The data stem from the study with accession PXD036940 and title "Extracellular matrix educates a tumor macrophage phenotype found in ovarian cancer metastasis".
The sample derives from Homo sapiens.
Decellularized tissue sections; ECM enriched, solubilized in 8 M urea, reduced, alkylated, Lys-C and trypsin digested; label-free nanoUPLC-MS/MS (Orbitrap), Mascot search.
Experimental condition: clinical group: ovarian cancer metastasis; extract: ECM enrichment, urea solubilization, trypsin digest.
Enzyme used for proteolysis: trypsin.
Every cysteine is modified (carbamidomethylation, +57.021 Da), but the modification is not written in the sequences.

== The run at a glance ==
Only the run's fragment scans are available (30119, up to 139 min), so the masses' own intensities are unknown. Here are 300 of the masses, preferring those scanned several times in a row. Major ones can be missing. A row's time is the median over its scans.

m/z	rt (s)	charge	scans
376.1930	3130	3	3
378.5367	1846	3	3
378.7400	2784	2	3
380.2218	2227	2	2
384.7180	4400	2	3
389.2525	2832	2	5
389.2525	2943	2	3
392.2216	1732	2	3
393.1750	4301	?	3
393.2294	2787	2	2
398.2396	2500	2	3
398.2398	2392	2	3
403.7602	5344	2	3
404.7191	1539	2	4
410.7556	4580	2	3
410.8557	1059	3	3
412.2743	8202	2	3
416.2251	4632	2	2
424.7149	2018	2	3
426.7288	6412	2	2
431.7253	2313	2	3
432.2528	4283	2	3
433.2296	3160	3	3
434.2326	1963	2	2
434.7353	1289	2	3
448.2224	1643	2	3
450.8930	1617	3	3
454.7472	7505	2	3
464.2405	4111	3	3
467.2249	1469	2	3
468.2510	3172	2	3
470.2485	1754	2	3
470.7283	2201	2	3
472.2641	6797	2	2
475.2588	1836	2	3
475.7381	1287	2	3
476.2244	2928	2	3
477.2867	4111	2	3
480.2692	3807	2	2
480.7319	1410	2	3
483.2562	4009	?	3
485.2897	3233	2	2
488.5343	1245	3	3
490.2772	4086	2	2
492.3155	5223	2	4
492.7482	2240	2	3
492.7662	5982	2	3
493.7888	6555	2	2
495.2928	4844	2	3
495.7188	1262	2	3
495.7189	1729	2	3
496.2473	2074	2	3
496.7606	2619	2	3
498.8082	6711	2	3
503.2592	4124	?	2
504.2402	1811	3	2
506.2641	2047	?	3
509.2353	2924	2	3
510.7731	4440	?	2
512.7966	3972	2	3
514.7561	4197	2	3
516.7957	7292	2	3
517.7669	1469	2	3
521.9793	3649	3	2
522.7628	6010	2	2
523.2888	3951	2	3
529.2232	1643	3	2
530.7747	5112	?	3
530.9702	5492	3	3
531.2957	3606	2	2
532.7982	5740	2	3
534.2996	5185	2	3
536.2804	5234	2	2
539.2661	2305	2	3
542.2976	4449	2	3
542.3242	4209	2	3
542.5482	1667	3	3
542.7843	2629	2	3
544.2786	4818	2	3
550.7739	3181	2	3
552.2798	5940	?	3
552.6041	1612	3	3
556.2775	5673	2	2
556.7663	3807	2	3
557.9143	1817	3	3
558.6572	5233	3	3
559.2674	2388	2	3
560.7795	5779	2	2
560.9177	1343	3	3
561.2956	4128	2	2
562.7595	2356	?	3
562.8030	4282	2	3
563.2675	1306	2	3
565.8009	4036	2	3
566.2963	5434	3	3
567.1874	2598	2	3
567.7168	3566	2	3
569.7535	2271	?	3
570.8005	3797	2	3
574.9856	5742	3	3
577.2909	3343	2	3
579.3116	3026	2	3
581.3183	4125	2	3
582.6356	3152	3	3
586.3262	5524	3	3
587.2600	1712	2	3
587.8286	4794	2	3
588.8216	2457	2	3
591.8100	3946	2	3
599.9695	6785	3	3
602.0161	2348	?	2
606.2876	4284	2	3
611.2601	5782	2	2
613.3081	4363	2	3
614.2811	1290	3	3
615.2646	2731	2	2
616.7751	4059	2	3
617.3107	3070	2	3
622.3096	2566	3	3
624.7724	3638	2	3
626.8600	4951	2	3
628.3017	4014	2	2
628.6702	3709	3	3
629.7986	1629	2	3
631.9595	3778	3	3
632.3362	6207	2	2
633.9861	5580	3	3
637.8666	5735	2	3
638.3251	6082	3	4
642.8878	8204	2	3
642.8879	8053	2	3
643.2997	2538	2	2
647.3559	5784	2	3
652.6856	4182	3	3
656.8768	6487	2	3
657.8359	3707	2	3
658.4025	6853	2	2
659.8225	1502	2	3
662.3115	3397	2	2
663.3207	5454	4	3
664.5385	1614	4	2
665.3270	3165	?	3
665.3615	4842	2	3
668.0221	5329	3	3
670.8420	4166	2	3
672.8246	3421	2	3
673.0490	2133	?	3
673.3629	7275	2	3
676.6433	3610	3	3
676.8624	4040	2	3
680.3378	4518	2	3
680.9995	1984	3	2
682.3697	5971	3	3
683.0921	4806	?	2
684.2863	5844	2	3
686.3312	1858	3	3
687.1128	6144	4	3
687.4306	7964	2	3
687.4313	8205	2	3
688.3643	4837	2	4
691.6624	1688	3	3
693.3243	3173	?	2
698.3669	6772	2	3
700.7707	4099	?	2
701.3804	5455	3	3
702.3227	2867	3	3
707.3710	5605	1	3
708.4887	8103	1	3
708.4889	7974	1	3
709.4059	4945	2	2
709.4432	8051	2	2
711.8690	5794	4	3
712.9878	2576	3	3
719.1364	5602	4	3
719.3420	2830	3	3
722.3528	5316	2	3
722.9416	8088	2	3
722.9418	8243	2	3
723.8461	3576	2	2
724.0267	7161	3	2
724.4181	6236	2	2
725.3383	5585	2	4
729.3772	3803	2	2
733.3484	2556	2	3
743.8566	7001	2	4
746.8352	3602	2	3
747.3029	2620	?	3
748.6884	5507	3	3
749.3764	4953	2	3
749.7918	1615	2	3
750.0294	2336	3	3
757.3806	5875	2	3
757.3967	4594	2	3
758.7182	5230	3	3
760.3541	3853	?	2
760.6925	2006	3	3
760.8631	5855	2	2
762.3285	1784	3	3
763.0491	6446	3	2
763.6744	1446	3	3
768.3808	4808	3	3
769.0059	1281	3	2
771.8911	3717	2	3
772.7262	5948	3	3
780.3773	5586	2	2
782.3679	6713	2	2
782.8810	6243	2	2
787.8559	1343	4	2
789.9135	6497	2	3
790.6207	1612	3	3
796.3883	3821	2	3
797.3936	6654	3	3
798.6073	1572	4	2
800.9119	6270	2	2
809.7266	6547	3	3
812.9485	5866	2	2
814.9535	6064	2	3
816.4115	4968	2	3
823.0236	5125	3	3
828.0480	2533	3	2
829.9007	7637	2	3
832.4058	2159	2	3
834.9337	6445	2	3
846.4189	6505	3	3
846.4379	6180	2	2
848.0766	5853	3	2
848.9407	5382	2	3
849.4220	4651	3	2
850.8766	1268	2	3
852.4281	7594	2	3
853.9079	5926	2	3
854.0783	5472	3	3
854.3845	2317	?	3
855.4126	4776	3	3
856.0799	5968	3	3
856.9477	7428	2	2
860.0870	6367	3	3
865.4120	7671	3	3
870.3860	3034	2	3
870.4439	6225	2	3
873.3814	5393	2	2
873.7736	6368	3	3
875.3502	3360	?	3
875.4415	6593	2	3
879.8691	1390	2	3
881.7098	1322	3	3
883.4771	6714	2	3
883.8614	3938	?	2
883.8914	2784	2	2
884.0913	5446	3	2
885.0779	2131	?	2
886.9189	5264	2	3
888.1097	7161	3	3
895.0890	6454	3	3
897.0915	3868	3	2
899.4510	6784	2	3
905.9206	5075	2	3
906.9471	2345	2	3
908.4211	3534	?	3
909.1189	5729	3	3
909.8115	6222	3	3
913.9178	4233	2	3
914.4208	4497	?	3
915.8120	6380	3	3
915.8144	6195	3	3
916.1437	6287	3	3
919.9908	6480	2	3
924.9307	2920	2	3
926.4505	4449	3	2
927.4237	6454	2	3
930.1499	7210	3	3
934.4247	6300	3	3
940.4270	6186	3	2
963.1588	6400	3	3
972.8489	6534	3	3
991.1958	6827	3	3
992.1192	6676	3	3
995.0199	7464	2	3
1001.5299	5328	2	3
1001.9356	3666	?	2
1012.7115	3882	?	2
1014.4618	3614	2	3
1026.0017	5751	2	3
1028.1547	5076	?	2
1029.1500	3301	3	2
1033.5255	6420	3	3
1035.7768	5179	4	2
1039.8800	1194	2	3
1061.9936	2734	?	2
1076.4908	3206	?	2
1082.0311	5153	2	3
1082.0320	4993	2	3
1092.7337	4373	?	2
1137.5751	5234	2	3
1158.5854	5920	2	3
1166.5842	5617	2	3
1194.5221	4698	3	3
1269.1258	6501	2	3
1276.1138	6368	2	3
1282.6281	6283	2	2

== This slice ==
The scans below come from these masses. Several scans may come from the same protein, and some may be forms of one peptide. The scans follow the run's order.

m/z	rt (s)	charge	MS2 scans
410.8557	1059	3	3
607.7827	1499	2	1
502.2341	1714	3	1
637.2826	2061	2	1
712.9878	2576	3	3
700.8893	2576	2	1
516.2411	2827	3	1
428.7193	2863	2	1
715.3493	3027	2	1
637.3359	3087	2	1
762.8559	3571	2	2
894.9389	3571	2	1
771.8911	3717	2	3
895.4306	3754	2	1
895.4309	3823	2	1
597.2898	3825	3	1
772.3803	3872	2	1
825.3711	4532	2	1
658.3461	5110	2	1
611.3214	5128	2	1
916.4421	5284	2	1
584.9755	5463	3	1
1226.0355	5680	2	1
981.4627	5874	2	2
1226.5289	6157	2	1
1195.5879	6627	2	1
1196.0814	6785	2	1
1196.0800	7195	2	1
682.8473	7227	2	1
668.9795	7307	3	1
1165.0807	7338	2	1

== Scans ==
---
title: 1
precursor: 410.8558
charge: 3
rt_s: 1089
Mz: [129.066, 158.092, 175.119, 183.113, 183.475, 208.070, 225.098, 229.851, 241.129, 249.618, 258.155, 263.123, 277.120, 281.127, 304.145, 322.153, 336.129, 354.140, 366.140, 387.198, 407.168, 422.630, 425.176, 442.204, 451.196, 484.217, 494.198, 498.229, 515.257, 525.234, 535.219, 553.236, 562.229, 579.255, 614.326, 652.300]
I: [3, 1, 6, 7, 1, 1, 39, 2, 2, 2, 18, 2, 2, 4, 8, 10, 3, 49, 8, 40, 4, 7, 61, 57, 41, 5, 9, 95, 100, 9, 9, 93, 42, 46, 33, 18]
Assignments: 175.119 (y1), 322.153 (y2), 451.196 (y3), 579.255 (y4), 225.098 (b2), 354.140 (b3), 425.176 (b4), 553.236 (b5), 277.120 (b5++), 652.300 (b6), 158.092 (y1-NH3), 258.155 (y2-CH4SO), 304.145 (y2-H2O), 387.198 (y3-CH4SO), 515.257 (y4-CH4SO), 562.229 (y4-NH3), 281.127 (y4-H2O++), 614.326 (y5-CH4SO), 336.129 (b3-H2O), 407.168 (b4-H2O), 535.219 (b5-H2O)
Sequence: SHEAQVQEM[Oxidation]R
ID confidence: 99%
From: Myosin-11 (MYH11, P35749)

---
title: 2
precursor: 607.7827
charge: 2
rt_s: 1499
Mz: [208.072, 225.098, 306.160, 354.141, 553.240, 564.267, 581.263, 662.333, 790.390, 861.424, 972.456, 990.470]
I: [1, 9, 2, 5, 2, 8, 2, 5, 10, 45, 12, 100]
Against scan 1, the neutral mass is about 15.99 Da lighter. Recurring here: scan 1's b2, b3 and b5. Shifted by that mass: scan 1's y2 to 306.160.
Assignments: 306.160 (y2), 662.333 (y5), 790.390 (y6), 861.424 (y7), 990.470 (y8), 564.267 (y9++), 225.098 (b2), 354.141 (b3), 553.240 (b5), 972.456 (y8-H2O)
Sequence: SHEAQVQEMR
ID confidence: 99%
From: Myosin-11 (MYH11, P35749)

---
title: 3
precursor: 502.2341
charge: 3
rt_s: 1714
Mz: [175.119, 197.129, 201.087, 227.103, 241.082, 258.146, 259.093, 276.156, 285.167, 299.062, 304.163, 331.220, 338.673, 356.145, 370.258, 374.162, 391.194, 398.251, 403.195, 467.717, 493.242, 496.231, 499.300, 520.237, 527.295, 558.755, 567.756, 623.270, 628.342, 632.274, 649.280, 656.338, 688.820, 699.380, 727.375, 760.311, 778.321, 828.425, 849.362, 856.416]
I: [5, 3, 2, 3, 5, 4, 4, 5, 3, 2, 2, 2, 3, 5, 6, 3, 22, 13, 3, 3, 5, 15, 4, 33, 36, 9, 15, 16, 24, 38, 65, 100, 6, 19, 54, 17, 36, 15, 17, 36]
Assignments: 175.119 (y1), 304.163 (y2), 391.194 (y3), 520.237 (y4), 649.280 (y5), 778.321 (y6), 849.362 (y7), 285.167 (b2), 398.251 (b3), 527.295 (b4), 656.338 (b5), 727.375 (b6), 856.416 (b7), 760.311 (y6-H2O), 370.258 (a3), 499.300 (a4), 628.342 (a5), 699.380 (a6), 828.425 (a7), 496.231 (parent-H2O+++), 201.087 (int. EA), 241.082 (int. EE-H2O), 259.093 (int. EE)
Sequence: RQLEEAEEESQ[Deamidated]R
ID confidence: 99%
From: Myosin-11 (MYH11, P35749)

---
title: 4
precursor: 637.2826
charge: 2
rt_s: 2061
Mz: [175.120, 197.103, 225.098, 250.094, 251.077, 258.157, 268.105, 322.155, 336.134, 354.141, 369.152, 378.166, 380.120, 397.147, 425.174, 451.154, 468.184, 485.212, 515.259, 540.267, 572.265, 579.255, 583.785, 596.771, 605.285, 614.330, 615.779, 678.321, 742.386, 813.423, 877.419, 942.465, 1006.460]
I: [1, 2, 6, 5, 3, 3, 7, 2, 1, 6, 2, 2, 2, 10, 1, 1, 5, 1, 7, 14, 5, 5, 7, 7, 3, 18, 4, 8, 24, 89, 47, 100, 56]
Compared with scan 1, this peptide measures about 43.01 Da heavier. Recurring here: scan 1's y1, y2 and y4. Shifted by that mass: that scan's b2 to 268.105, b3 to 397.147, b4 to 468.184.
Assignments: 175.120 (y1), 322.155 (y2), 579.255 (y4), 678.321 (y5), 877.419 (y7), 1006.460 (y8), 572.265 (y9++), 268.105 (b2), 397.147 (b3), 468.184 (b4), 258.157 (y2-CH4SO), 515.259 (y4-CH4SO), 614.330 (y5-CH4SO), 742.386 (y6-CH4SO), 813.423 (y7-CH4SO), 942.465 (y8-CH4SO), 540.267 (y9-CH4SO++), 250.094 (b2-H2O), 369.152 (a3), 605.285 (parent-CH4SO++)
Sequence: [Carbamyl]-SHEAQVQEM[Oxidation]R
ID confidence: 90%
From: Myosin-11 (MYH11, P35749)

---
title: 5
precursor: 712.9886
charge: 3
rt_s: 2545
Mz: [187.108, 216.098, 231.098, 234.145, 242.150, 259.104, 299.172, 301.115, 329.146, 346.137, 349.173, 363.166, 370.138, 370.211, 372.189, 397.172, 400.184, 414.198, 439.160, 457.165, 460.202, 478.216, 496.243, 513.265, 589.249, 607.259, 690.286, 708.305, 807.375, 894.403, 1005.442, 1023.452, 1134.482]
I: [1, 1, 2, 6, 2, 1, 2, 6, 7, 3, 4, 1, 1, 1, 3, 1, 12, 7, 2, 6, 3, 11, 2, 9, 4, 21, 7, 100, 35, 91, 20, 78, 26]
Assignments: 234.145 (y2), 349.173 (y3), 478.216 (y4), 607.259 (y5), 708.305 (y6), 807.375 (y7), 894.403 (y8), 1023.452 (y9), 329.146 (b3), 400.184 (b4), 513.265 (b5), 460.202 (y4-H2O), 231.098 (y4-NH3++), 589.249 (y5-H2O), 690.286 (y6-H2O), 1005.442 (y9-H2O), 1134.482 (y10-NH3), 496.243 (b5-NH3), 187.108 (a2), 372.189 (a4), 216.098 (int. QS), 242.150 (int. LQ), 259.104 (int. SGN), 299.172 (int. NAL), 301.115 (int. DNA), 346.137 (int. SGNS), 414.198 (int. DNAL)
Sequence: VDNALQSGNSQESVTEQ[Deamidated]DSK
ID confidence: 99%
From: Immunoglobulin kappa light chain (P0DOX7) (or a close relative)

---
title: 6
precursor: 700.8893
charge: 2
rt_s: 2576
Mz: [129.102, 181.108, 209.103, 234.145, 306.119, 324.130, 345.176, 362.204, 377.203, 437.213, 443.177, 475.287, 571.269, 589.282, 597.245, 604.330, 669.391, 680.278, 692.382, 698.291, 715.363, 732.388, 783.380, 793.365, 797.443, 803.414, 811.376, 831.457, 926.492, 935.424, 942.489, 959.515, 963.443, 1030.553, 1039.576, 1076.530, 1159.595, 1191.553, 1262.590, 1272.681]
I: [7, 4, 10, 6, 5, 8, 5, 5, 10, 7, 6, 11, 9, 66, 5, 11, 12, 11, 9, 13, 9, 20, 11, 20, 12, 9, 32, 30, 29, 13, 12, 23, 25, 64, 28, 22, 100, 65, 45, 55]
Assignments: 234.145 (y2), 362.204 (y3), 475.287 (y4), 604.330 (y5), 732.388 (y6), 831.457 (y7), 959.515 (y8), 1030.553 (y9), 1159.595 (y10), 1272.681 (y11), 669.391 (b6), 926.492 (b8), 1039.576 (b9), 129.102 (y1-H2O), 345.176 (y3-NH3), 715.363 (y6-NH3), 942.489 (y8-NH3), 692.382 (parent-NH3++)
Sequence: KLEAQVQELQSK
ID confidence: 99%
From: Myosin-11 (MYH11, P35749)

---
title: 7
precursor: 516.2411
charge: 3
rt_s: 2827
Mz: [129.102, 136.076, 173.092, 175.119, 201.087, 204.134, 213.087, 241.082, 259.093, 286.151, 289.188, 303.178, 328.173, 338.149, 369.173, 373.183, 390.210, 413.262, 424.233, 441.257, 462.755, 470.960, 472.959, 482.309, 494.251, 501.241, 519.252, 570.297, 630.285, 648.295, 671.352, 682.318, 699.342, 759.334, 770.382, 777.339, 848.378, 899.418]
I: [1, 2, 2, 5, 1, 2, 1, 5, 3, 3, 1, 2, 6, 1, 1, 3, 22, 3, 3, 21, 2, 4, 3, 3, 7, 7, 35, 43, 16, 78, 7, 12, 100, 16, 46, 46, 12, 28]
Assignments: 175.119 (y1), 303.178 (y2), 390.210 (y3), 519.252 (y4), 648.295 (y5), 777.339 (y6), 848.378 (y7), 328.173 (b2), 441.257 (b3), 570.297 (b4), 699.342 (b5), 770.382 (b6), 899.418 (b7), 286.151 (y2-NH3), 373.183 (y3-NH3), 501.241 (y4-H2O), 630.285 (y5-H2O), 424.233 (b3-NH3), 682.318 (b5-NH3), 413.262 (a3), 173.092 (int. EA-CO), 201.087 (int. EA), 241.082 (int. EE-H2O), 259.093 (int. EE)
Sequence: [Carbamyl]-RQLEEAEEESQR
ID confidence: 90%
From: Myosin-11 (MYH11, P35749)

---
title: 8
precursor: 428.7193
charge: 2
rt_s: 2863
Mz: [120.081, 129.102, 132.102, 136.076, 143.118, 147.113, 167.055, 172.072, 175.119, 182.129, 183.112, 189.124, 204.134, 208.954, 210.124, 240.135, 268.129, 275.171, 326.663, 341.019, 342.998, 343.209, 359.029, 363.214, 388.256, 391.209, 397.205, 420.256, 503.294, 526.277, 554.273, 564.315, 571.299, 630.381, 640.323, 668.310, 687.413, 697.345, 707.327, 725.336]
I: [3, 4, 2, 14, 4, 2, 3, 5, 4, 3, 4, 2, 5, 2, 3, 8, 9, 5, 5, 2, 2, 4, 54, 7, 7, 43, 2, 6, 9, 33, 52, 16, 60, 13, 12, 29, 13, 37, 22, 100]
Assignments: 132.102 (y1), 189.124 (y2), 391.209 (b3), 554.273 (b4), 668.310 (b5), 725.336 (b6), 707.327 (b6-H2O), 363.214 (a3), 526.277 (a4), 640.323 (a5), 697.345 (a6), 172.072 (int. NG), 136.076 (imm(Y))
Sequence: RAYYNGI
ID confidence: 85%
From: Biglycan (BGN, P21810)

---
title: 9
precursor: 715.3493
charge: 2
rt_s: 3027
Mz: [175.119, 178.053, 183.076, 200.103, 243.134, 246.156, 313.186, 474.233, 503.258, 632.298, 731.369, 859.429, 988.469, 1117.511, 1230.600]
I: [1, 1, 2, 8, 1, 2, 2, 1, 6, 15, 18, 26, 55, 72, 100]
Assignments: 175.119 (y1), 246.156 (y2), 503.258 (y4), 632.298 (y5), 731.369 (y6), 859.429 (y7), 988.469 (y8), 1117.511 (y9), 1230.600 (y10), 200.103 (b2), 313.186 (b3), 183.076 (b2-NH3), 243.134 (int. LE)
Sequence: AQLEEQVEQEAR
ID confidence: 99%
From: Myosin-11 (MYH11, P35749)

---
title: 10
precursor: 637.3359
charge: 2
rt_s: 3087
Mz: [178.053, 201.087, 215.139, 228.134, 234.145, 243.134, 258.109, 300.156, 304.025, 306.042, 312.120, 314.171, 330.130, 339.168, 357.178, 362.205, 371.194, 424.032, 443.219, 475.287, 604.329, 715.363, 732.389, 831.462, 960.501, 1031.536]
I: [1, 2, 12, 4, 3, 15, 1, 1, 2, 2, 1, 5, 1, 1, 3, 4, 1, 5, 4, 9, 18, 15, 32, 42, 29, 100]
Relative to scan 6, the neutral mass is about 127.11 Da lighter. The peaks in common include that scan's y2, y3, y4, y5, y6 and y7.
Assignments: 234.145 (y2), 362.205 (y3), 475.287 (y4), 604.329 (y5), 732.389 (y6), 831.462 (y7), 960.501 (y8), 1031.536 (y9), 243.134 (b2), 314.171 (b3), 443.219 (b4), 715.363 (y6-NH3), 215.139 (a2), 201.087 (int. EA), 228.134 (int. VQ), 258.109 (int. QE), 300.156 (int. AQ[Deamidated]V), 312.120 (int. EAQ[Deamidated]-H2O), 330.130 (int. EAQ[Deamidated]), 357.178 (int. Q[Deamidated]VQ), 371.194 (int. QEL)
Sequence: LEAQ[Deamidated]VQELQSK
ID confidence: 99%
From: Myosin-11 (MYH11, P35749)

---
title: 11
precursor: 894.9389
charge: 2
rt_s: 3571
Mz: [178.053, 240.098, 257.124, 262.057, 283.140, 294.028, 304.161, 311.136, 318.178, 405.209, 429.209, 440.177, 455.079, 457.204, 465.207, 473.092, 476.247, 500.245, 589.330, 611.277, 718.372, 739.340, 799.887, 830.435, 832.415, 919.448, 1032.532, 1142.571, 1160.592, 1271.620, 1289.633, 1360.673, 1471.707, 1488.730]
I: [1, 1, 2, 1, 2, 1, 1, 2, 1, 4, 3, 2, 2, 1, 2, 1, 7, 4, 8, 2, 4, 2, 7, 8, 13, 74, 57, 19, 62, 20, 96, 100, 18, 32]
Assignments: 304.161 (y2), 405.209 (y3), 476.247 (y4), 589.330 (y5), 718.372 (y6), 832.415 (y7), 919.448 (y8), 1032.532 (y9), 1160.592 (y10), 1289.633 (y11), 1360.673 (y12), 1488.730 (y13), 429.209 (b4), 500.245 (b5), 1142.571 (y10-H2O), 1271.620 (y11-H2O), 1471.707 (y13-NH3), 799.887 (y14-H2O++), 283.140 (b3-H2O), 611.277 (b6-H2O), 739.340 (b7-H2O), 257.124 (int. QQ), 457.204 (int. QQAE)
Sequence: ATQQAEQLSNELATER
ID confidence: 99%
From: Myosin-11 (MYH11, P35749)

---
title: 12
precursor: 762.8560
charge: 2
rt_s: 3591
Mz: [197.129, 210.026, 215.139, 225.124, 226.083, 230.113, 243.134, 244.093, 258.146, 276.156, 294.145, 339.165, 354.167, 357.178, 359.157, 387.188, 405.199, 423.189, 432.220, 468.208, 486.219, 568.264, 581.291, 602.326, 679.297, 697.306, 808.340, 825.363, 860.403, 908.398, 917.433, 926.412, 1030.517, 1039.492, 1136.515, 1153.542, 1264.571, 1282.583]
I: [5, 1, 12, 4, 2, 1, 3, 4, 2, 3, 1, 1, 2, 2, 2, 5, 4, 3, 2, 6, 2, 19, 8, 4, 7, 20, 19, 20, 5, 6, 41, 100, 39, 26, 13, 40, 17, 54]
Assignments: 276.156 (y2), 405.199 (y3), 568.264 (y4), 697.306 (y5), 825.363 (y6), 926.412 (y7), 1039.492 (y8), 1153.542 (y9), 1282.583 (y10), 243.134 (b2), 486.219 (b4), 258.146 (y2-H2O), 387.188 (y3-H2O), 679.297 (y5-H2O), 808.340 (y6-NH3), 908.398 (y7-H2O), 1136.515 (y9-NH3), 1264.571 (y10-H2O), 225.124 (b2-H2O), 354.167 (b3-H2O), 468.208 (b4-H2O), 581.291 (b5-H2O), 215.139 (a2), 226.083 (int. EN-H2O), 230.113 (int. TQ), 244.093 (int. EN), 339.165 (int. IEN-H2O), 357.178 (int. IEN), 359.157 (int. TQQ[Deamidated])
Sequence: EIENLTQQ[Deamidated]YEEK
ID confidence: 98%
From: Myosin-11 (MYH11, P35749)

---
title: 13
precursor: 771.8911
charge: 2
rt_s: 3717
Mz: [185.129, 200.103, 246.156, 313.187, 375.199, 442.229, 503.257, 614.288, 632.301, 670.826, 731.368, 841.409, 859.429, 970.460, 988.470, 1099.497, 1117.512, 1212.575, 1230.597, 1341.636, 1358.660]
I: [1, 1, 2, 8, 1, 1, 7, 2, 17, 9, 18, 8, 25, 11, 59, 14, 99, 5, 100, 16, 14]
Relative to scan 9, the neutral mass is about 113.08 Da heavier. Shared peaks include that scan's y2, y4, y5, y6, y7, y8, y9 and y10. Moved by the same mass: scan 9's b2 to 313.187 (b3 here).
Assignments: 246.156 (y2), 375.199 (y3), 503.257 (y4), 632.301 (y5), 731.368 (y6), 859.429 (y7), 988.470 (y8), 1117.512 (y9), 1230.597 (y10), 1358.660 (y11), 185.129 (b2), 313.187 (b3), 614.288 (y5-H2O), 841.409 (y7-H2O), 970.460 (y8-H2O), 1099.497 (y9-H2O), 1341.636 (y11-NH3), 670.826 (y11-H2O++), 200.103 (int. AQ), 442.229 (int. AQLE)
Sequence: IAQLEEQVEQEAR
ID confidence: 99%
From: Myosin-11 (MYH11, P35749)

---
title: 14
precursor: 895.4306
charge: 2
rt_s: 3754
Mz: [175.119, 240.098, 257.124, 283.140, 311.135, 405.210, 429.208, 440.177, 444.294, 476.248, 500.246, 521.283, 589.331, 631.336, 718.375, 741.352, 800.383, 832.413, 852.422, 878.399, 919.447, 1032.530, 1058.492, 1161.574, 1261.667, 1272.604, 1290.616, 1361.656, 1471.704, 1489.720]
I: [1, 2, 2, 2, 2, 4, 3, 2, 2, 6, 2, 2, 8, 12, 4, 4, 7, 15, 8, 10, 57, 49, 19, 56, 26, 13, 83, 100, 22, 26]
Relative to scan 11, the neutral mass is about 0.98 Da heavier. Recurring here: scan 11's b5, y3, y4, y5, y6, y7, y8 and y9. Moved by the same mass: that scan's y10 to 1161.574, y11 to 1290.616, y12 to 1361.656, y13 to 1489.720.
Assignments: 175.119 (y1), 405.210 (y3), 476.248 (y4), 589.331 (y5), 718.375 (y6), 832.413 (y7), 919.447 (y8), 1032.530 (y9), 1161.574 (y10), 1290.616 (y11), 1361.656 (y12), 1489.720 (y13), 429.208 (b4), 500.246 (b5), 1272.604 (y11-H2O), 1471.704 (y13-H2O), 800.383 (y14-H2O++), 283.140 (b3-H2O), 257.124 (int. QQ)
Sequence: ATQQAEQ[Deamidated]LSNELATER
ID confidence: 99%
From: Myosin-11 (MYH11, P35749)

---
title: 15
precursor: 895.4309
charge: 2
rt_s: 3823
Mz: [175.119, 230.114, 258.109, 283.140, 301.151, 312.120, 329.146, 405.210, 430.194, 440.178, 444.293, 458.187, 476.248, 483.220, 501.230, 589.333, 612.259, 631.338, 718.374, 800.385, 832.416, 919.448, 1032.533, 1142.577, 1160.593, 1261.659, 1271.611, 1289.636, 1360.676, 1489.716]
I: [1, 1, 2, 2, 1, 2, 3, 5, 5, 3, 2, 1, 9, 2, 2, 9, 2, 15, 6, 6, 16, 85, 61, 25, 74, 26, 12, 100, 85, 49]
Same precursor as scan 14. A modification may sit on another residue here, which would move the fragments between the two sites. Recurring here: scan 14's y3, y4, y5, y6, y7, y8, y9 and y13.
Assignments: 175.119 (y1), 405.210 (y3), 476.248 (y4), 589.333 (y5), 718.374 (y6), 832.416 (y7), 919.448 (y8), 1032.533 (y9), 1160.593 (y10), 1289.636 (y11), 1360.676 (y12), 1489.716 (y13), 301.151 (b3), 430.194 (b4), 501.230 (b5), 1142.577 (y10-H2O), 800.385 (y14-H2O++), 283.140 (b3-H2O), 483.220 (b5-H2O), 612.259 (b6-H2O), 230.114 (int. TQ), 258.109 (int. QQ[Deamidated]), 329.146 (int. QQ[Deamidated]A), 458.187 (int. QQ[Deamidated]AE)
Sequence: ATQQ[Deamidated]AEQLSNELATER
ID confidence: 99%
From: Myosin-11 (MYH11, P35749)

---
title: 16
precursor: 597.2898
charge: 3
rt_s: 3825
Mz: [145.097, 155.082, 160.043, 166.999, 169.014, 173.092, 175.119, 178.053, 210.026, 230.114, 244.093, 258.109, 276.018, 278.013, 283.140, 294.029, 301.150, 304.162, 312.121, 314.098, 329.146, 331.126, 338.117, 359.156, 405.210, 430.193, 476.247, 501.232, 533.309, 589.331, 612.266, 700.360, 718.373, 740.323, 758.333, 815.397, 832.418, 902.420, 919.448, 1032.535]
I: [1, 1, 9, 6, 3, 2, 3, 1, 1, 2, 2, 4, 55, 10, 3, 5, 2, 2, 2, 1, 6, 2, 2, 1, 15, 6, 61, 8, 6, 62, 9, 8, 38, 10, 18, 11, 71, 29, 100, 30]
Same neutral mass as scan 15, in a different charge state and at about the same time. The peaks in common include scan 15's y1, y3, y4, y5, y6, y7, y8 and y9.
Assignments: 175.119 (y1), 304.162 (y2), 405.210 (y3), 476.247 (y4), 589.331 (y5), 718.373 (y6), 832.418 (y7), 919.448 (y8), 1032.535 (y9), 173.092 (b2), 301.150 (b3), 430.193 (b4), 501.232 (b5), 758.333 (b7), 230.114 (y4-NH3++), 700.360 (y6-H2O), 815.397 (y7-NH3), 902.420 (y8-NH3), 155.082 (b2-H2O), 283.140 (b3-H2O), 612.266 (b6-H2O), 740.323 (b7-H2O), 145.097 (a2), 244.093 (int. NE), 258.109 (int. QQ[Deamidated]), 329.146 (int. QQ[Deamidated]A), 331.126 (int. SNE), 359.156 (int. TQQ[Deamidated])
Sequence: ATQQ[Deamidated]AEQLSNELATER
ID confidence: 98%
From: Myosin-11 (MYH11, P35749)

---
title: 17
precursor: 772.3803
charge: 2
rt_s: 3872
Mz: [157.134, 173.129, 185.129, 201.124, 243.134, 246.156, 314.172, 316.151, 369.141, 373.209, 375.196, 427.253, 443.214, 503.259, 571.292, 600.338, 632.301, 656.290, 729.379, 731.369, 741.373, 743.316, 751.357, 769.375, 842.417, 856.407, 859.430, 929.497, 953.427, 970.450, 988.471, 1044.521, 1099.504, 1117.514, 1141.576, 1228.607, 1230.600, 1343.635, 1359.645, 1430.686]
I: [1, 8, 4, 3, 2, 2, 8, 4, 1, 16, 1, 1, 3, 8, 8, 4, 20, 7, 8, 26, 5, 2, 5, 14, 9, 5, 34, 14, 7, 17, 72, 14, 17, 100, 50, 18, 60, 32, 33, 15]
Against scan 13, the neutral mass is about 0.98 Da heavier. Shared peaks include scan 13's y3, y4, y5, y6, y7, y8, y9 and y10. Moved by the same mass: scan 13's b3 to 314.172, y11 to 1359.645.
Assignments: 246.156 (y2), 375.196 (y3), 503.259 (y4), 632.301 (y5), 731.369 (y6), 859.430 (y7), 988.471 (y8), 1117.514 (y9), 1230.600 (y10), 1359.645 (y11), 1430.686 (y12), 185.129 (b2), 314.172 (b3), 427.253 (b4), 1099.504 (y9-H2O), 157.134 (a2), 243.134 (int. Q[Deamidated]L), 443.214 (int. AQ[Deamidated]LE)
Sequence: IAQ[Deamidated]LEEQVEQEAR
ID confidence: 99%
From: Myosin-11 (MYH11, P35749)

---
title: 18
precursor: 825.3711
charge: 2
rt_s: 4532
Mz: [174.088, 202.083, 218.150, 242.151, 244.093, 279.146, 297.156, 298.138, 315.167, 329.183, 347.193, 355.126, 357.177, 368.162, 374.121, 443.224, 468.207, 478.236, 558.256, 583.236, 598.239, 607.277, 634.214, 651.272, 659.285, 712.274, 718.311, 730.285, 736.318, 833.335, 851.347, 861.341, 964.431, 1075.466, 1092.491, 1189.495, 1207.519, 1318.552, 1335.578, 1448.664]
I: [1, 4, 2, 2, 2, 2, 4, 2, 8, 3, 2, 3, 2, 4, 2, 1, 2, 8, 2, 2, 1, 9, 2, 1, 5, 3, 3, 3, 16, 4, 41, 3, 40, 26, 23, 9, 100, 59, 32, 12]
Assignments: 218.150 (y2), 347.193 (y3), 478.236 (y4), 607.277 (y5), 736.318 (y6), 851.347 (y7), 964.431 (y8), 1092.491 (y9), 1207.519 (y10), 1335.578 (y11), 1448.664 (y12), 202.083 (b2), 315.167 (b3), 443.224 (b4), 558.256 (b5), 329.183 (y3-H2O), 718.311 (y6-H2O), 833.335 (y7-H2O), 1075.466 (y9-NH3), 1318.552 (y11-NH3), 659.285 (y11-H2O++), 297.156 (b3-H2O), 298.138 (b3-NH3), 174.088 (a2), 242.151 (int. LQ), 244.093 (int. QD), 357.177 (int. LQD), 374.121 (int. DEE)
Sequence: NSLQDQLDEEMEAK
ID confidence: 99%
From: Myosin-11 (MYH11, P35749)

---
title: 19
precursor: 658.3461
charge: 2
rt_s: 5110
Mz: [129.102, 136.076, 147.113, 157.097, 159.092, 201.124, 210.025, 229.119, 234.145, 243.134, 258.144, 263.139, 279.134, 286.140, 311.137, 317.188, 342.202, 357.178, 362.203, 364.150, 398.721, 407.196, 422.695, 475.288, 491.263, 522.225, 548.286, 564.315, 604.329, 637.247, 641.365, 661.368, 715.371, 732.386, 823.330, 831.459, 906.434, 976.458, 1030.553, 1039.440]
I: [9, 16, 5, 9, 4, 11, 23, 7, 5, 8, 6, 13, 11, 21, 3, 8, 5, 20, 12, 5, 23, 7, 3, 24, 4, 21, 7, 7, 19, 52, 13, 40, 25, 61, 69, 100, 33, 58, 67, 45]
Relative to scan 10, the neutral mass is about 42.02 Da heavier. The peaks in common include scan 10's y2, y3, y4, y5, y6 and y7.
Assignments: 147.113 (y1), 234.145 (y2), 362.203 (y3), 475.288 (y4), 604.329 (y5), 732.386 (y6), 831.459 (y7), 1030.553 (y9), 157.097 (b1), 286.140 (b2), 357.178 (b3), 129.102 (a1), 258.144 (a2), 243.134 (int. EL)
Sequence: [Carbamyl]-LEAQVQELQSK
ID confidence: 85%
From: Myosin-11 (MYH11, P35749)

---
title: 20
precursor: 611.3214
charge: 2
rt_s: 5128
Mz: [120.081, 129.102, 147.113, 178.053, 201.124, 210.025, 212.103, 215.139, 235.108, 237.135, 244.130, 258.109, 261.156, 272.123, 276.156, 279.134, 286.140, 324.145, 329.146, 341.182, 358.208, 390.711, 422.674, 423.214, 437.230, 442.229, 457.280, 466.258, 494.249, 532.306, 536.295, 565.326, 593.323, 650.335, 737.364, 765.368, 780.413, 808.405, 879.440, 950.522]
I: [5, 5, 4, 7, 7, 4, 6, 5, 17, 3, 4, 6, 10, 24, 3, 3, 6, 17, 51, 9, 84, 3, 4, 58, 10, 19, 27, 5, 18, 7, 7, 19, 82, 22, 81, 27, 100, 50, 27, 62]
Assignments: 147.113 (y1), 261.156 (y2), 358.208 (y3), 457.280 (y4), 780.413 (y6), 390.711 (y6++), 950.522 (y8), 532.306 (y9++), 272.123 (b2), 329.146 (b3), 442.229 (b4), 765.368 (b6), 129.102 (y1-H2O), 341.182 (y3-NH3), 244.130 (a2), 212.103 (int. PN), 237.135 (int. HV), 324.145 (int. WH), 423.214 (int. WHV), 437.230 (int. IWH), 494.249 (int. GIWH), 536.295 (int. IWHV)
Sequence: [Carbamyl]-DLGIWHVPNK
ID confidence: 85%
From: Intelectin-1 (ITLN1, Q8WWA0) (or a close relative)

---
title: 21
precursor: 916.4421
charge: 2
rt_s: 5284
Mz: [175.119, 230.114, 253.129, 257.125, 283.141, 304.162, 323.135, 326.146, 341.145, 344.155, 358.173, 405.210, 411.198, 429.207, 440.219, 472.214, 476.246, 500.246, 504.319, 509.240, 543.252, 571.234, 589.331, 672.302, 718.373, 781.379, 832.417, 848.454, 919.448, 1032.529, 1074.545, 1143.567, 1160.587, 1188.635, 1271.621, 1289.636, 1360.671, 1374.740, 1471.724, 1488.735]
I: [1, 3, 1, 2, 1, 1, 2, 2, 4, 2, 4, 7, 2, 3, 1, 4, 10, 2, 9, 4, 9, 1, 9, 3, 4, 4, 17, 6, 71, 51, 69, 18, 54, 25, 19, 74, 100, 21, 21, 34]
Against scan 11, the neutral mass is about 43.01 Da heavier. Shared peaks include that scan's y6, y7, y8, y9, y10, y11, y12 and y13. Shifted by that mass: scan 11's b4 to 472.214, b5 to 543.252.
Assignments: 175.119 (y1), 304.162 (y2), 405.210 (y3), 476.246 (y4), 589.331 (y5), 718.373 (y6), 832.417 (y7), 919.448 (y8), 1032.529 (y9), 1160.587 (y10), 1289.636 (y11), 1360.671 (y12), 1488.735 (y13), 344.155 (b3), 472.214 (b4), 543.252 (b5), 672.302 (b6), 1143.567 (y10-NH3), 1271.621 (y11-H2O), 326.146 (b3-H2O), 230.114 (int. TQ), 257.125 (int. QQ), 358.173 (int. TQQ), 429.207 (int. TQQA)
Sequence: [Carbamyl]-ATQQAEQLSNELATER
ID confidence: 75%
From: Myosin-11 (MYH11, P35749), if the peptide is right

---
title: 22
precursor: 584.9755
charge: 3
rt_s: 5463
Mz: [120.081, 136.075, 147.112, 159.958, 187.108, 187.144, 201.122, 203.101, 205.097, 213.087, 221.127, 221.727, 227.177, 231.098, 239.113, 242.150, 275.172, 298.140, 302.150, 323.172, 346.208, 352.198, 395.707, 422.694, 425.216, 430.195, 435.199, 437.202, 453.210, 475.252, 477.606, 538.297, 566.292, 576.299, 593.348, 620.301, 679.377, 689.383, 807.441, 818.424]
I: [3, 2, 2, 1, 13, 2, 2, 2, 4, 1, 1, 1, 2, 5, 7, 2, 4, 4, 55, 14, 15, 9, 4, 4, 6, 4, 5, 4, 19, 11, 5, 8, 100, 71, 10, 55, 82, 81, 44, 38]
Assignments: 147.112 (y1), 275.172 (y2), 346.208 (y3), 475.252 (y4), 576.299 (y5), 689.383 (y6), 818.424 (y7), 453.210 (b4), 566.292 (b5), 679.377 (b6), 807.441 (b7), 298.140 (b3-H2O), 435.199 (b4-H2O), 395.707 (b7-NH3++), 187.108 (a2), 425.216 (a4), 538.297 (a5), 201.122 (int. VT), 203.101 (int. TE-CO), 213.087 (int. TE-H2O), 227.177 (int. LL), 231.098 (int. TE), 239.113 (int. TH), 242.150 (int. LQ), 352.198 (int. THL), 430.195 (int. TEAQ)
Sequence: N[Deamidated]VTHLLQQELTEAQK
ID confidence: 98%
From: Bone marrow stromal antigen 2 (BST2, Q10589)

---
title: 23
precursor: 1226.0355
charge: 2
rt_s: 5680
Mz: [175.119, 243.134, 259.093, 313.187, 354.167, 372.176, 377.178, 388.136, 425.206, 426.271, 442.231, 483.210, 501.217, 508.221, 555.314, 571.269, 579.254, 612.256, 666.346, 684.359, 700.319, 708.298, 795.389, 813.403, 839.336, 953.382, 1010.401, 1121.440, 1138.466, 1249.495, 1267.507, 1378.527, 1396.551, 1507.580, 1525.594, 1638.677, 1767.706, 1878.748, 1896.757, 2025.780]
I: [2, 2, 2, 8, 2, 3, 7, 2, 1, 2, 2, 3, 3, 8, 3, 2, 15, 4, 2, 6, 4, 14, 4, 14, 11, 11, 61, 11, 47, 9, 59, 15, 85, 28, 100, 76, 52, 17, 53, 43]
Assignments: 175.119 (y1), 377.178 (y3), 508.221 (y4), 579.254 (y5), 708.298 (y6), 839.336 (y7), 953.382 (y8), 1010.401 (y9), 1138.466 (y10), 1267.507 (y11), 1396.551 (y12), 1525.594 (y13), 1638.677 (y14), 1767.706 (y15), 1896.757 (y16), 2025.780 (y17), 313.187 (b3), 426.271 (b4), 555.314 (b5), 684.359 (b6), 813.403 (b7), 1121.440 (y10-NH3), 1249.495 (y11-H2O), 1378.527 (y12-H2O), 1507.580 (y13-H2O), 1878.748 (y16-H2O), 666.346 (b6-H2O), 795.389 (b7-H2O), 243.134 (int. LE), 259.093 (int. EE), 354.167 (int. LEE-H2O), 372.176 (int. LEE), 388.136 (int. EEE), 442.231 (int. AQLE), 501.217 (int. LEEE)
Sequence: IAQLEEELEEEQGNMEAMSDR
ID confidence: 99%
From: Myosin-11 (MYH11, P35749)

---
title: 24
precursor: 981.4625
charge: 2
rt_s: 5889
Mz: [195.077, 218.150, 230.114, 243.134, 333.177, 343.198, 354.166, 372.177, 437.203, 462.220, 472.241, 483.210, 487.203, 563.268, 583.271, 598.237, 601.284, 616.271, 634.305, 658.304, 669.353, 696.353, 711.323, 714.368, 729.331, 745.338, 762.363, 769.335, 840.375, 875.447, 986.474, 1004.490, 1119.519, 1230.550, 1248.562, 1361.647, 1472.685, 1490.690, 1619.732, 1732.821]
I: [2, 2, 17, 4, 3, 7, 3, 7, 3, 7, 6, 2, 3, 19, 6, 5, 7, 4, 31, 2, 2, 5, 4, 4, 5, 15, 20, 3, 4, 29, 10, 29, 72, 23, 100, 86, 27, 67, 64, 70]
Assignments: 218.150 (y2), 333.177 (y3), 462.220 (y4), 563.268 (y5), 634.305 (y6), 762.363 (y7), 875.447 (y8), 1004.490 (y9), 1119.519 (y10), 1248.562 (y11), 1361.647 (y12), 1490.690 (y13), 1619.732 (y14), 1732.821 (y15), 230.114 (b2), 343.198 (b3), 472.241 (b4), 601.284 (b5), 714.368 (b6), 745.338 (y7-NH3), 986.474 (y9-H2O), 1230.550 (y11-H2O), 616.271 (y11-NH3++), 1472.685 (y13-H2O), 583.271 (b5-H2O), 696.353 (b6-H2O), 243.134 (int. LE), 354.166 (int. LEE-H2O), 372.177 (int. LEE), 487.203 (int. ELED)
Sequence: TQLEELEDELQATEDAK
ID confidence: 99%
From: Myosin-11 (MYH11, P35749) (or a close relative)

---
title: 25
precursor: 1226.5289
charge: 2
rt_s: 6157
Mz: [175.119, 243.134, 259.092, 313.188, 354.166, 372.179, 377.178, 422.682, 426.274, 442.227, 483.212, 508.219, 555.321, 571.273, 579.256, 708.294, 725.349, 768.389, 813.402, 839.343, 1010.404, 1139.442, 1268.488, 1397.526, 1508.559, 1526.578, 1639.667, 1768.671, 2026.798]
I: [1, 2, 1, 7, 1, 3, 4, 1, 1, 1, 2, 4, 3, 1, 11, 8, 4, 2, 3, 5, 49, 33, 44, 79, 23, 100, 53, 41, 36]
Compared with scan 23, the neutral mass is about 0.99 Da heavier. The peaks in common include scan 23's b7, y1, y3, y4, y5, y6, y7 and y9. Moved by the same mass: scan 23's y10 to 1139.442, y11 to 1268.488, y12 to 1397.526, y13 to 1526.578, y14 to 1639.667.
Assignments: 175.119 (y1), 377.178 (y3), 508.219 (y4), 579.256 (y5), 708.294 (y6), 839.343 (y7), 1010.404 (y9), 1139.442 (y10), 1268.488 (y11), 1397.526 (y12), 1526.578 (y13), 1639.667 (y14), 1768.671 (y15), 2026.798 (y17), 313.188 (b3), 426.274 (b4), 555.321 (b5), 813.402 (b7), 1508.559 (y13-H2O), 243.134 (int. LE), 259.092 (int. EE), 354.166 (int. LEE-H2O), 372.179 (int. LEE), 442.227 (int. AQLE)
Sequence: IAQLEEELEEEQ[Deamidated]GNMEAMSDR
ID confidence: 98%
From: Myosin-11 (MYH11, P35749)

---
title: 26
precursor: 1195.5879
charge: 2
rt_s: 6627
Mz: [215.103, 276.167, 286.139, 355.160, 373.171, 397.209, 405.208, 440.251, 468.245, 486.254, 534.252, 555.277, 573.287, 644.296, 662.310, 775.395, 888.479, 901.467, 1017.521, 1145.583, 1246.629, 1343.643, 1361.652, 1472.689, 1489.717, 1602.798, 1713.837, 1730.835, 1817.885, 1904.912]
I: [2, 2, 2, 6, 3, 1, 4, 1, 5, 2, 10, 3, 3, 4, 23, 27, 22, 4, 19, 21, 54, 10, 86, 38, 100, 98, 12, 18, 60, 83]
Assignments: 276.167 (y2), 405.208 (y3), 534.252 (y4), 662.310 (y5), 775.395 (y6), 888.479 (y7), 1017.521 (y8), 1145.583 (y9), 1246.629 (y10), 1361.652 (y11), 1489.717 (y12), 1602.798 (y13), 1817.885 (y15), 1904.912 (y16), 215.103 (b2), 286.139 (b3), 373.171 (b4), 486.254 (b5), 573.287 (b6), 901.467 (b9), 644.296 (y5-H2O), 1343.643 (y11-H2O), 1472.689 (y12-NH3), 1713.837 (y14-NH3), 355.160 (b4-H2O), 468.245 (b5-H2O), 555.277 (b6-H2O)
Sequence: DVASLSSQLQDTQELLQEETR
ID confidence: 99%
From: Myosin-11 (MYH11, P35749)

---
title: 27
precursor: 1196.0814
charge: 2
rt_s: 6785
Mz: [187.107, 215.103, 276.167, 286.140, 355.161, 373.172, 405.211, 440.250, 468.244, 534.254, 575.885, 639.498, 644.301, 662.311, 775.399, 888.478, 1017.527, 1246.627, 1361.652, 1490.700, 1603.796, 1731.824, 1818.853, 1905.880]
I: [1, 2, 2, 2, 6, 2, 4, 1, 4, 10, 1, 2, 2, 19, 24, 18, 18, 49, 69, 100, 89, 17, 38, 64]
Relative to scan 26, the neutral mass is about 0.99 Da heavier. Shared peaks include that scan's y3, y4, y5, y6, y7, y8, y10 and y11. Moved by the same mass: that scan's y12 to 1490.700, y13 to 1603.796, y15 to 1818.853, y16 to 1905.880.
Assignments: 276.167 (y2), 405.211 (y3), 534.254 (y4), 662.311 (y5), 775.399 (y6), 888.478 (y7), 1017.527 (y8), 1246.627 (y10), 1361.652 (y11), 1490.700 (y12), 1603.796 (y13), 1731.824 (y14), 1818.853 (y15), 1905.880 (y16), 215.103 (b2), 286.140 (b3), 373.172 (b4), 644.301 (y5-H2O), 355.161 (b4-H2O), 468.244 (b5-H2O), 187.107 (a2)
Sequence: DVASLSSQLQ[Deamidated]DTQELLQEETR
ID confidence: 98%
From: Myosin-11 (MYH11, P35749)

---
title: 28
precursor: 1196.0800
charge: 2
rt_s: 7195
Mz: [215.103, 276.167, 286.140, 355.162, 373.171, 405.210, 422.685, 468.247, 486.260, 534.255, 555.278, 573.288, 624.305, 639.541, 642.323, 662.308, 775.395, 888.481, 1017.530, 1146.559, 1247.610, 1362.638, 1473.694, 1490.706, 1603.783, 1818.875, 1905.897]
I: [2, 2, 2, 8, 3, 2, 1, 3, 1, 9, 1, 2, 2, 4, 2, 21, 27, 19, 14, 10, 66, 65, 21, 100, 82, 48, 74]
The same precursor as scan 27, but 7 min later. A modification may sit on another residue here, which would move the fragments between the two sites. The peaks in common include that scan's y5, y6, y7, y8, y12, y13, y15 and y16.
Assignments: 276.167 (y2), 405.210 (y3), 534.255 (y4), 662.308 (y5), 775.395 (y6), 888.481 (y7), 1017.530 (y8), 1146.559 (y9), 1247.610 (y10), 624.305 (y10++), 1362.638 (y11), 1490.706 (y12), 1603.783 (y13), 1818.875 (y15), 1905.897 (y16), 215.103 (b2), 286.140 (b3), 373.171 (b4), 486.260 (b5), 573.288 (b6), 355.162 (b4-H2O), 468.247 (b5-H2O), 555.278 (b6-H2O)
Sequence: DVASLSSQLQDTQ[Deamidated]ELLQEETR
ID confidence: 99%
From: Myosin-11 (MYH11, P35749)

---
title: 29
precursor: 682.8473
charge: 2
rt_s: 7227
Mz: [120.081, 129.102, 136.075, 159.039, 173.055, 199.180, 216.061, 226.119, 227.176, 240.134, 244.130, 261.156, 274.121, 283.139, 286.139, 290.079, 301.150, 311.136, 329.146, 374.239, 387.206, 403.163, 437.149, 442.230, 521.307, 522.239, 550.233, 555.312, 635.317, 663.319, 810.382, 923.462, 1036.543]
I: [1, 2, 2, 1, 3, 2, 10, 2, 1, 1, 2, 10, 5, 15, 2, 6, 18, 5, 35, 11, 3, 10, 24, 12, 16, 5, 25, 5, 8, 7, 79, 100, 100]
Assignments: 261.156 (y2), 374.239 (y3), 521.307 (y4), 810.382 (y6), 923.462 (y7), 1036.543 (y8), 159.039 (b1), 216.061 (b2), 329.146 (b3), 442.230 (b4), 555.312 (b5), 129.102 (y1-H2O), 244.130 (y2-NH3), 311.136 (b3-H2O), 301.150 (a3), 199.180 (int. II-CO), 227.176 (int. II), 274.121 (int. LC), 290.079 (int. CE), 387.206 (int. ILC), 403.163 (int. LCE), 437.149 (int. CEF), 550.233 (int. LCEF), 120.081 (imm(F))
Sequence: [Carbamyl]-DGIILCEFINK
ID confidence: 80%
From: Calponin-1 (CNN1, P51911), if the peptide is right

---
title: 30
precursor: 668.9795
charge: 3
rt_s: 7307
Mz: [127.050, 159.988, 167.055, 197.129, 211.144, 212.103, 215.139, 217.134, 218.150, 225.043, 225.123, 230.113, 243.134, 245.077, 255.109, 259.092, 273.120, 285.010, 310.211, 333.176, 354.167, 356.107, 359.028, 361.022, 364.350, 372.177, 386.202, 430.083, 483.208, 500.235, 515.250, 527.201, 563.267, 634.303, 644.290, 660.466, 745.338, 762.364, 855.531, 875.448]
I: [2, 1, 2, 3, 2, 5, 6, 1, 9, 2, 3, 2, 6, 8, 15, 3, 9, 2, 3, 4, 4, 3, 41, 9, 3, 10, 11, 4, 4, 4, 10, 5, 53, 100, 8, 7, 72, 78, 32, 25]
Against scan 24, this peptide measures about 43.01 Da heavier. Shared peaks include that scan's y2, y3, y5, y6, y7 and y8. Shifted by that mass: that scan's b2 to 273.120, b3 to 386.202, b4 to 515.250, b5 to 644.290.
Assignments: 218.150 (y2), 333.176 (y3), 563.267 (y5), 634.303 (y6), 762.364 (y7), 875.448 (y8), 273.120 (b2), 386.202 (b3), 515.250 (b4), 644.290 (b5), 745.338 (y7-NH3), 255.109 (b2-H2O), 215.139 (int. LE-CO), 225.123 (int. LE-H2O), 243.134 (int. LE), 245.077 (int. ED), 259.092 (int. EE), 354.167 (int. LEE-H2O), 372.177 (int. LEE), 500.235 (int. QLEE)
Sequence: [Carbamyl]-TQLEELEDELQATEDAK
ID confidence: 90%
From: Myosin-11 (MYH11, P35749) (or a close relative)

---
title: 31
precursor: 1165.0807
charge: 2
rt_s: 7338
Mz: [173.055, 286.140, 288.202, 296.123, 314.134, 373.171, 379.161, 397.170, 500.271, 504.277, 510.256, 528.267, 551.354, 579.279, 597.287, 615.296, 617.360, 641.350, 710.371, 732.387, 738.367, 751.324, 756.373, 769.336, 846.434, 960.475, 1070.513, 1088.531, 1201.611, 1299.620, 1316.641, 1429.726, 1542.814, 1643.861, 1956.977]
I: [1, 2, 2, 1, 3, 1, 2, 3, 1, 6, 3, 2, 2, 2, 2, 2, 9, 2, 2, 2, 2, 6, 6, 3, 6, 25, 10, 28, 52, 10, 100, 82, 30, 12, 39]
Assignments: 288.202 (y2), 504.277 (y4), 617.360 (y5), 732.387 (y6), 846.434 (y7), 960.475 (y8), 1088.531 (y9), 1201.611 (y10), 1316.641 (y11), 1429.726 (y12), 1542.814 (y13), 1643.861 (y14), 1956.977 (y17), 173.055 (b1), 286.140 (b2), 373.171 (b3), 1070.513 (y9-H2O), 1299.620 (y11-NH3), 769.336 (b7-H2O), 296.123 (int. PDT-H2O), 314.134 (int. PDT), 528.267 (int. PDTTL), 641.350 (int. PDTTLL)
Sequence: [Carbamyl]-EISPDTTLLDLQNNDISELR
ID confidence: 85%
From: Biglycan (BGN, P21810)

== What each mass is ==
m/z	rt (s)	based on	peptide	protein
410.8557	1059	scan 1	SHEAQVQEM[Oxidation]R	MYH11
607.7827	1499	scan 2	SHEAQVQEMR	MYH11
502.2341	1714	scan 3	RQLEEAEEESQ[Deamidated]R	MYH11
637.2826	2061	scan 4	[Carbamyl]-SHEAQVQEM[Oxidation]R	MYH11
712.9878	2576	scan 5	VDNALQSGNSQESVTEQ[Deamidated]DSK	Immunoglobulin kappa light chain (P0DOX7) (or a close relative)
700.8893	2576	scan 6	KLEAQVQELQSK	MYH11
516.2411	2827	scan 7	[Carbamyl]-RQLEEAEEESQR	MYH11
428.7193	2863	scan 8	RAYYNGI	BGN
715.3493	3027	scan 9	AQLEEQVEQEAR	MYH11
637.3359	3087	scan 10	LEAQ[Deamidated]VQELQSK	MYH11
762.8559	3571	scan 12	EIENLTQQ[Deamidated]YEEK	MYH11
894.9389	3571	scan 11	ATQQAEQLSNELATER	MYH11
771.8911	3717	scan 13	IAQLEEQVEQEAR	MYH11
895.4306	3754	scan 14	ATQQAEQ[Deamidated]LSNELATER	MYH11
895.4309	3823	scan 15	ATQQ[Deamidated]AEQLSNELATER	MYH11
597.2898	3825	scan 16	ATQQ[Deamidated]AEQLSNELATER	MYH11
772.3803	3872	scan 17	IAQ[Deamidated]LEEQVEQEAR	MYH11
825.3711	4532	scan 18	NSLQDQLDEEMEAK	MYH11
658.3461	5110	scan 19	[Carbamyl]-LEAQVQELQSK	MYH11
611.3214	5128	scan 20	[Carbamyl]-DLGIWHVPNK	ITLN1 (or a close relative)
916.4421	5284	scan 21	[Carbamyl]-ATQQAEQLSNELATER (uncertain)	MYH11, if the peptide is right
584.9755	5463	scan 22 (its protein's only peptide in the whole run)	N[Deamidated]VTHLLQQELTEAQK	BST2 (rests on one peptide)
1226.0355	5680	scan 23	IAQLEEELEEEQGNMEAMSDR	MYH11
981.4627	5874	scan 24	TQLEELEDELQATEDAK	MYH11 (or a close relative)
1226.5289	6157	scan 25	IAQLEEELEEEQ[Deamidated]GNMEAMSDR	MYH11
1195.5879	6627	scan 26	DVASLSSQLQDTQELLQEETR	MYH11
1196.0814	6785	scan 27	DVASLSSQLQ[Deamidated]DTQELLQEETR	MYH11
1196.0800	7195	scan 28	DVASLSSQLQDTQ[Deamidated]ELLQEETR	MYH11
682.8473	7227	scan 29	[Carbamyl]-DGIILCEFINK (uncertain)	CNN1, if the peptide is right
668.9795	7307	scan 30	[Carbamyl]-TQLEELEDELQATEDAK	MYH11 (or a close relative)
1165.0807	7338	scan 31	[Carbamyl]-EISPDTTLLDLQNNDISELR	BGN

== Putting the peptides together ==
- Scans 1, 2, 3, 4, 6, 7, 9, 10, 11, 12, 13, 14, 15, 16, 17, 18, 19, 23, 24, 25, 26, 27, 28 and 30: 12 peptides of Myosin-11 (MYH11, P35749). These scans cover residues 1189-1198, 1256-1267, 1309-1329, 1346-1359, 1400-1411, 1546-1562, 1738-1758, 1762-1777, 1823-1835 and 1884-1895 of its 1972 residues. 1 of the peptides could also come from a close relative. Scan 21 may belong here too.
- Scans 8 and 31: 2 peptides of Biglycan (BGN, P21810). These scans cover residues 87-106 and 329-335 of its 368 residues.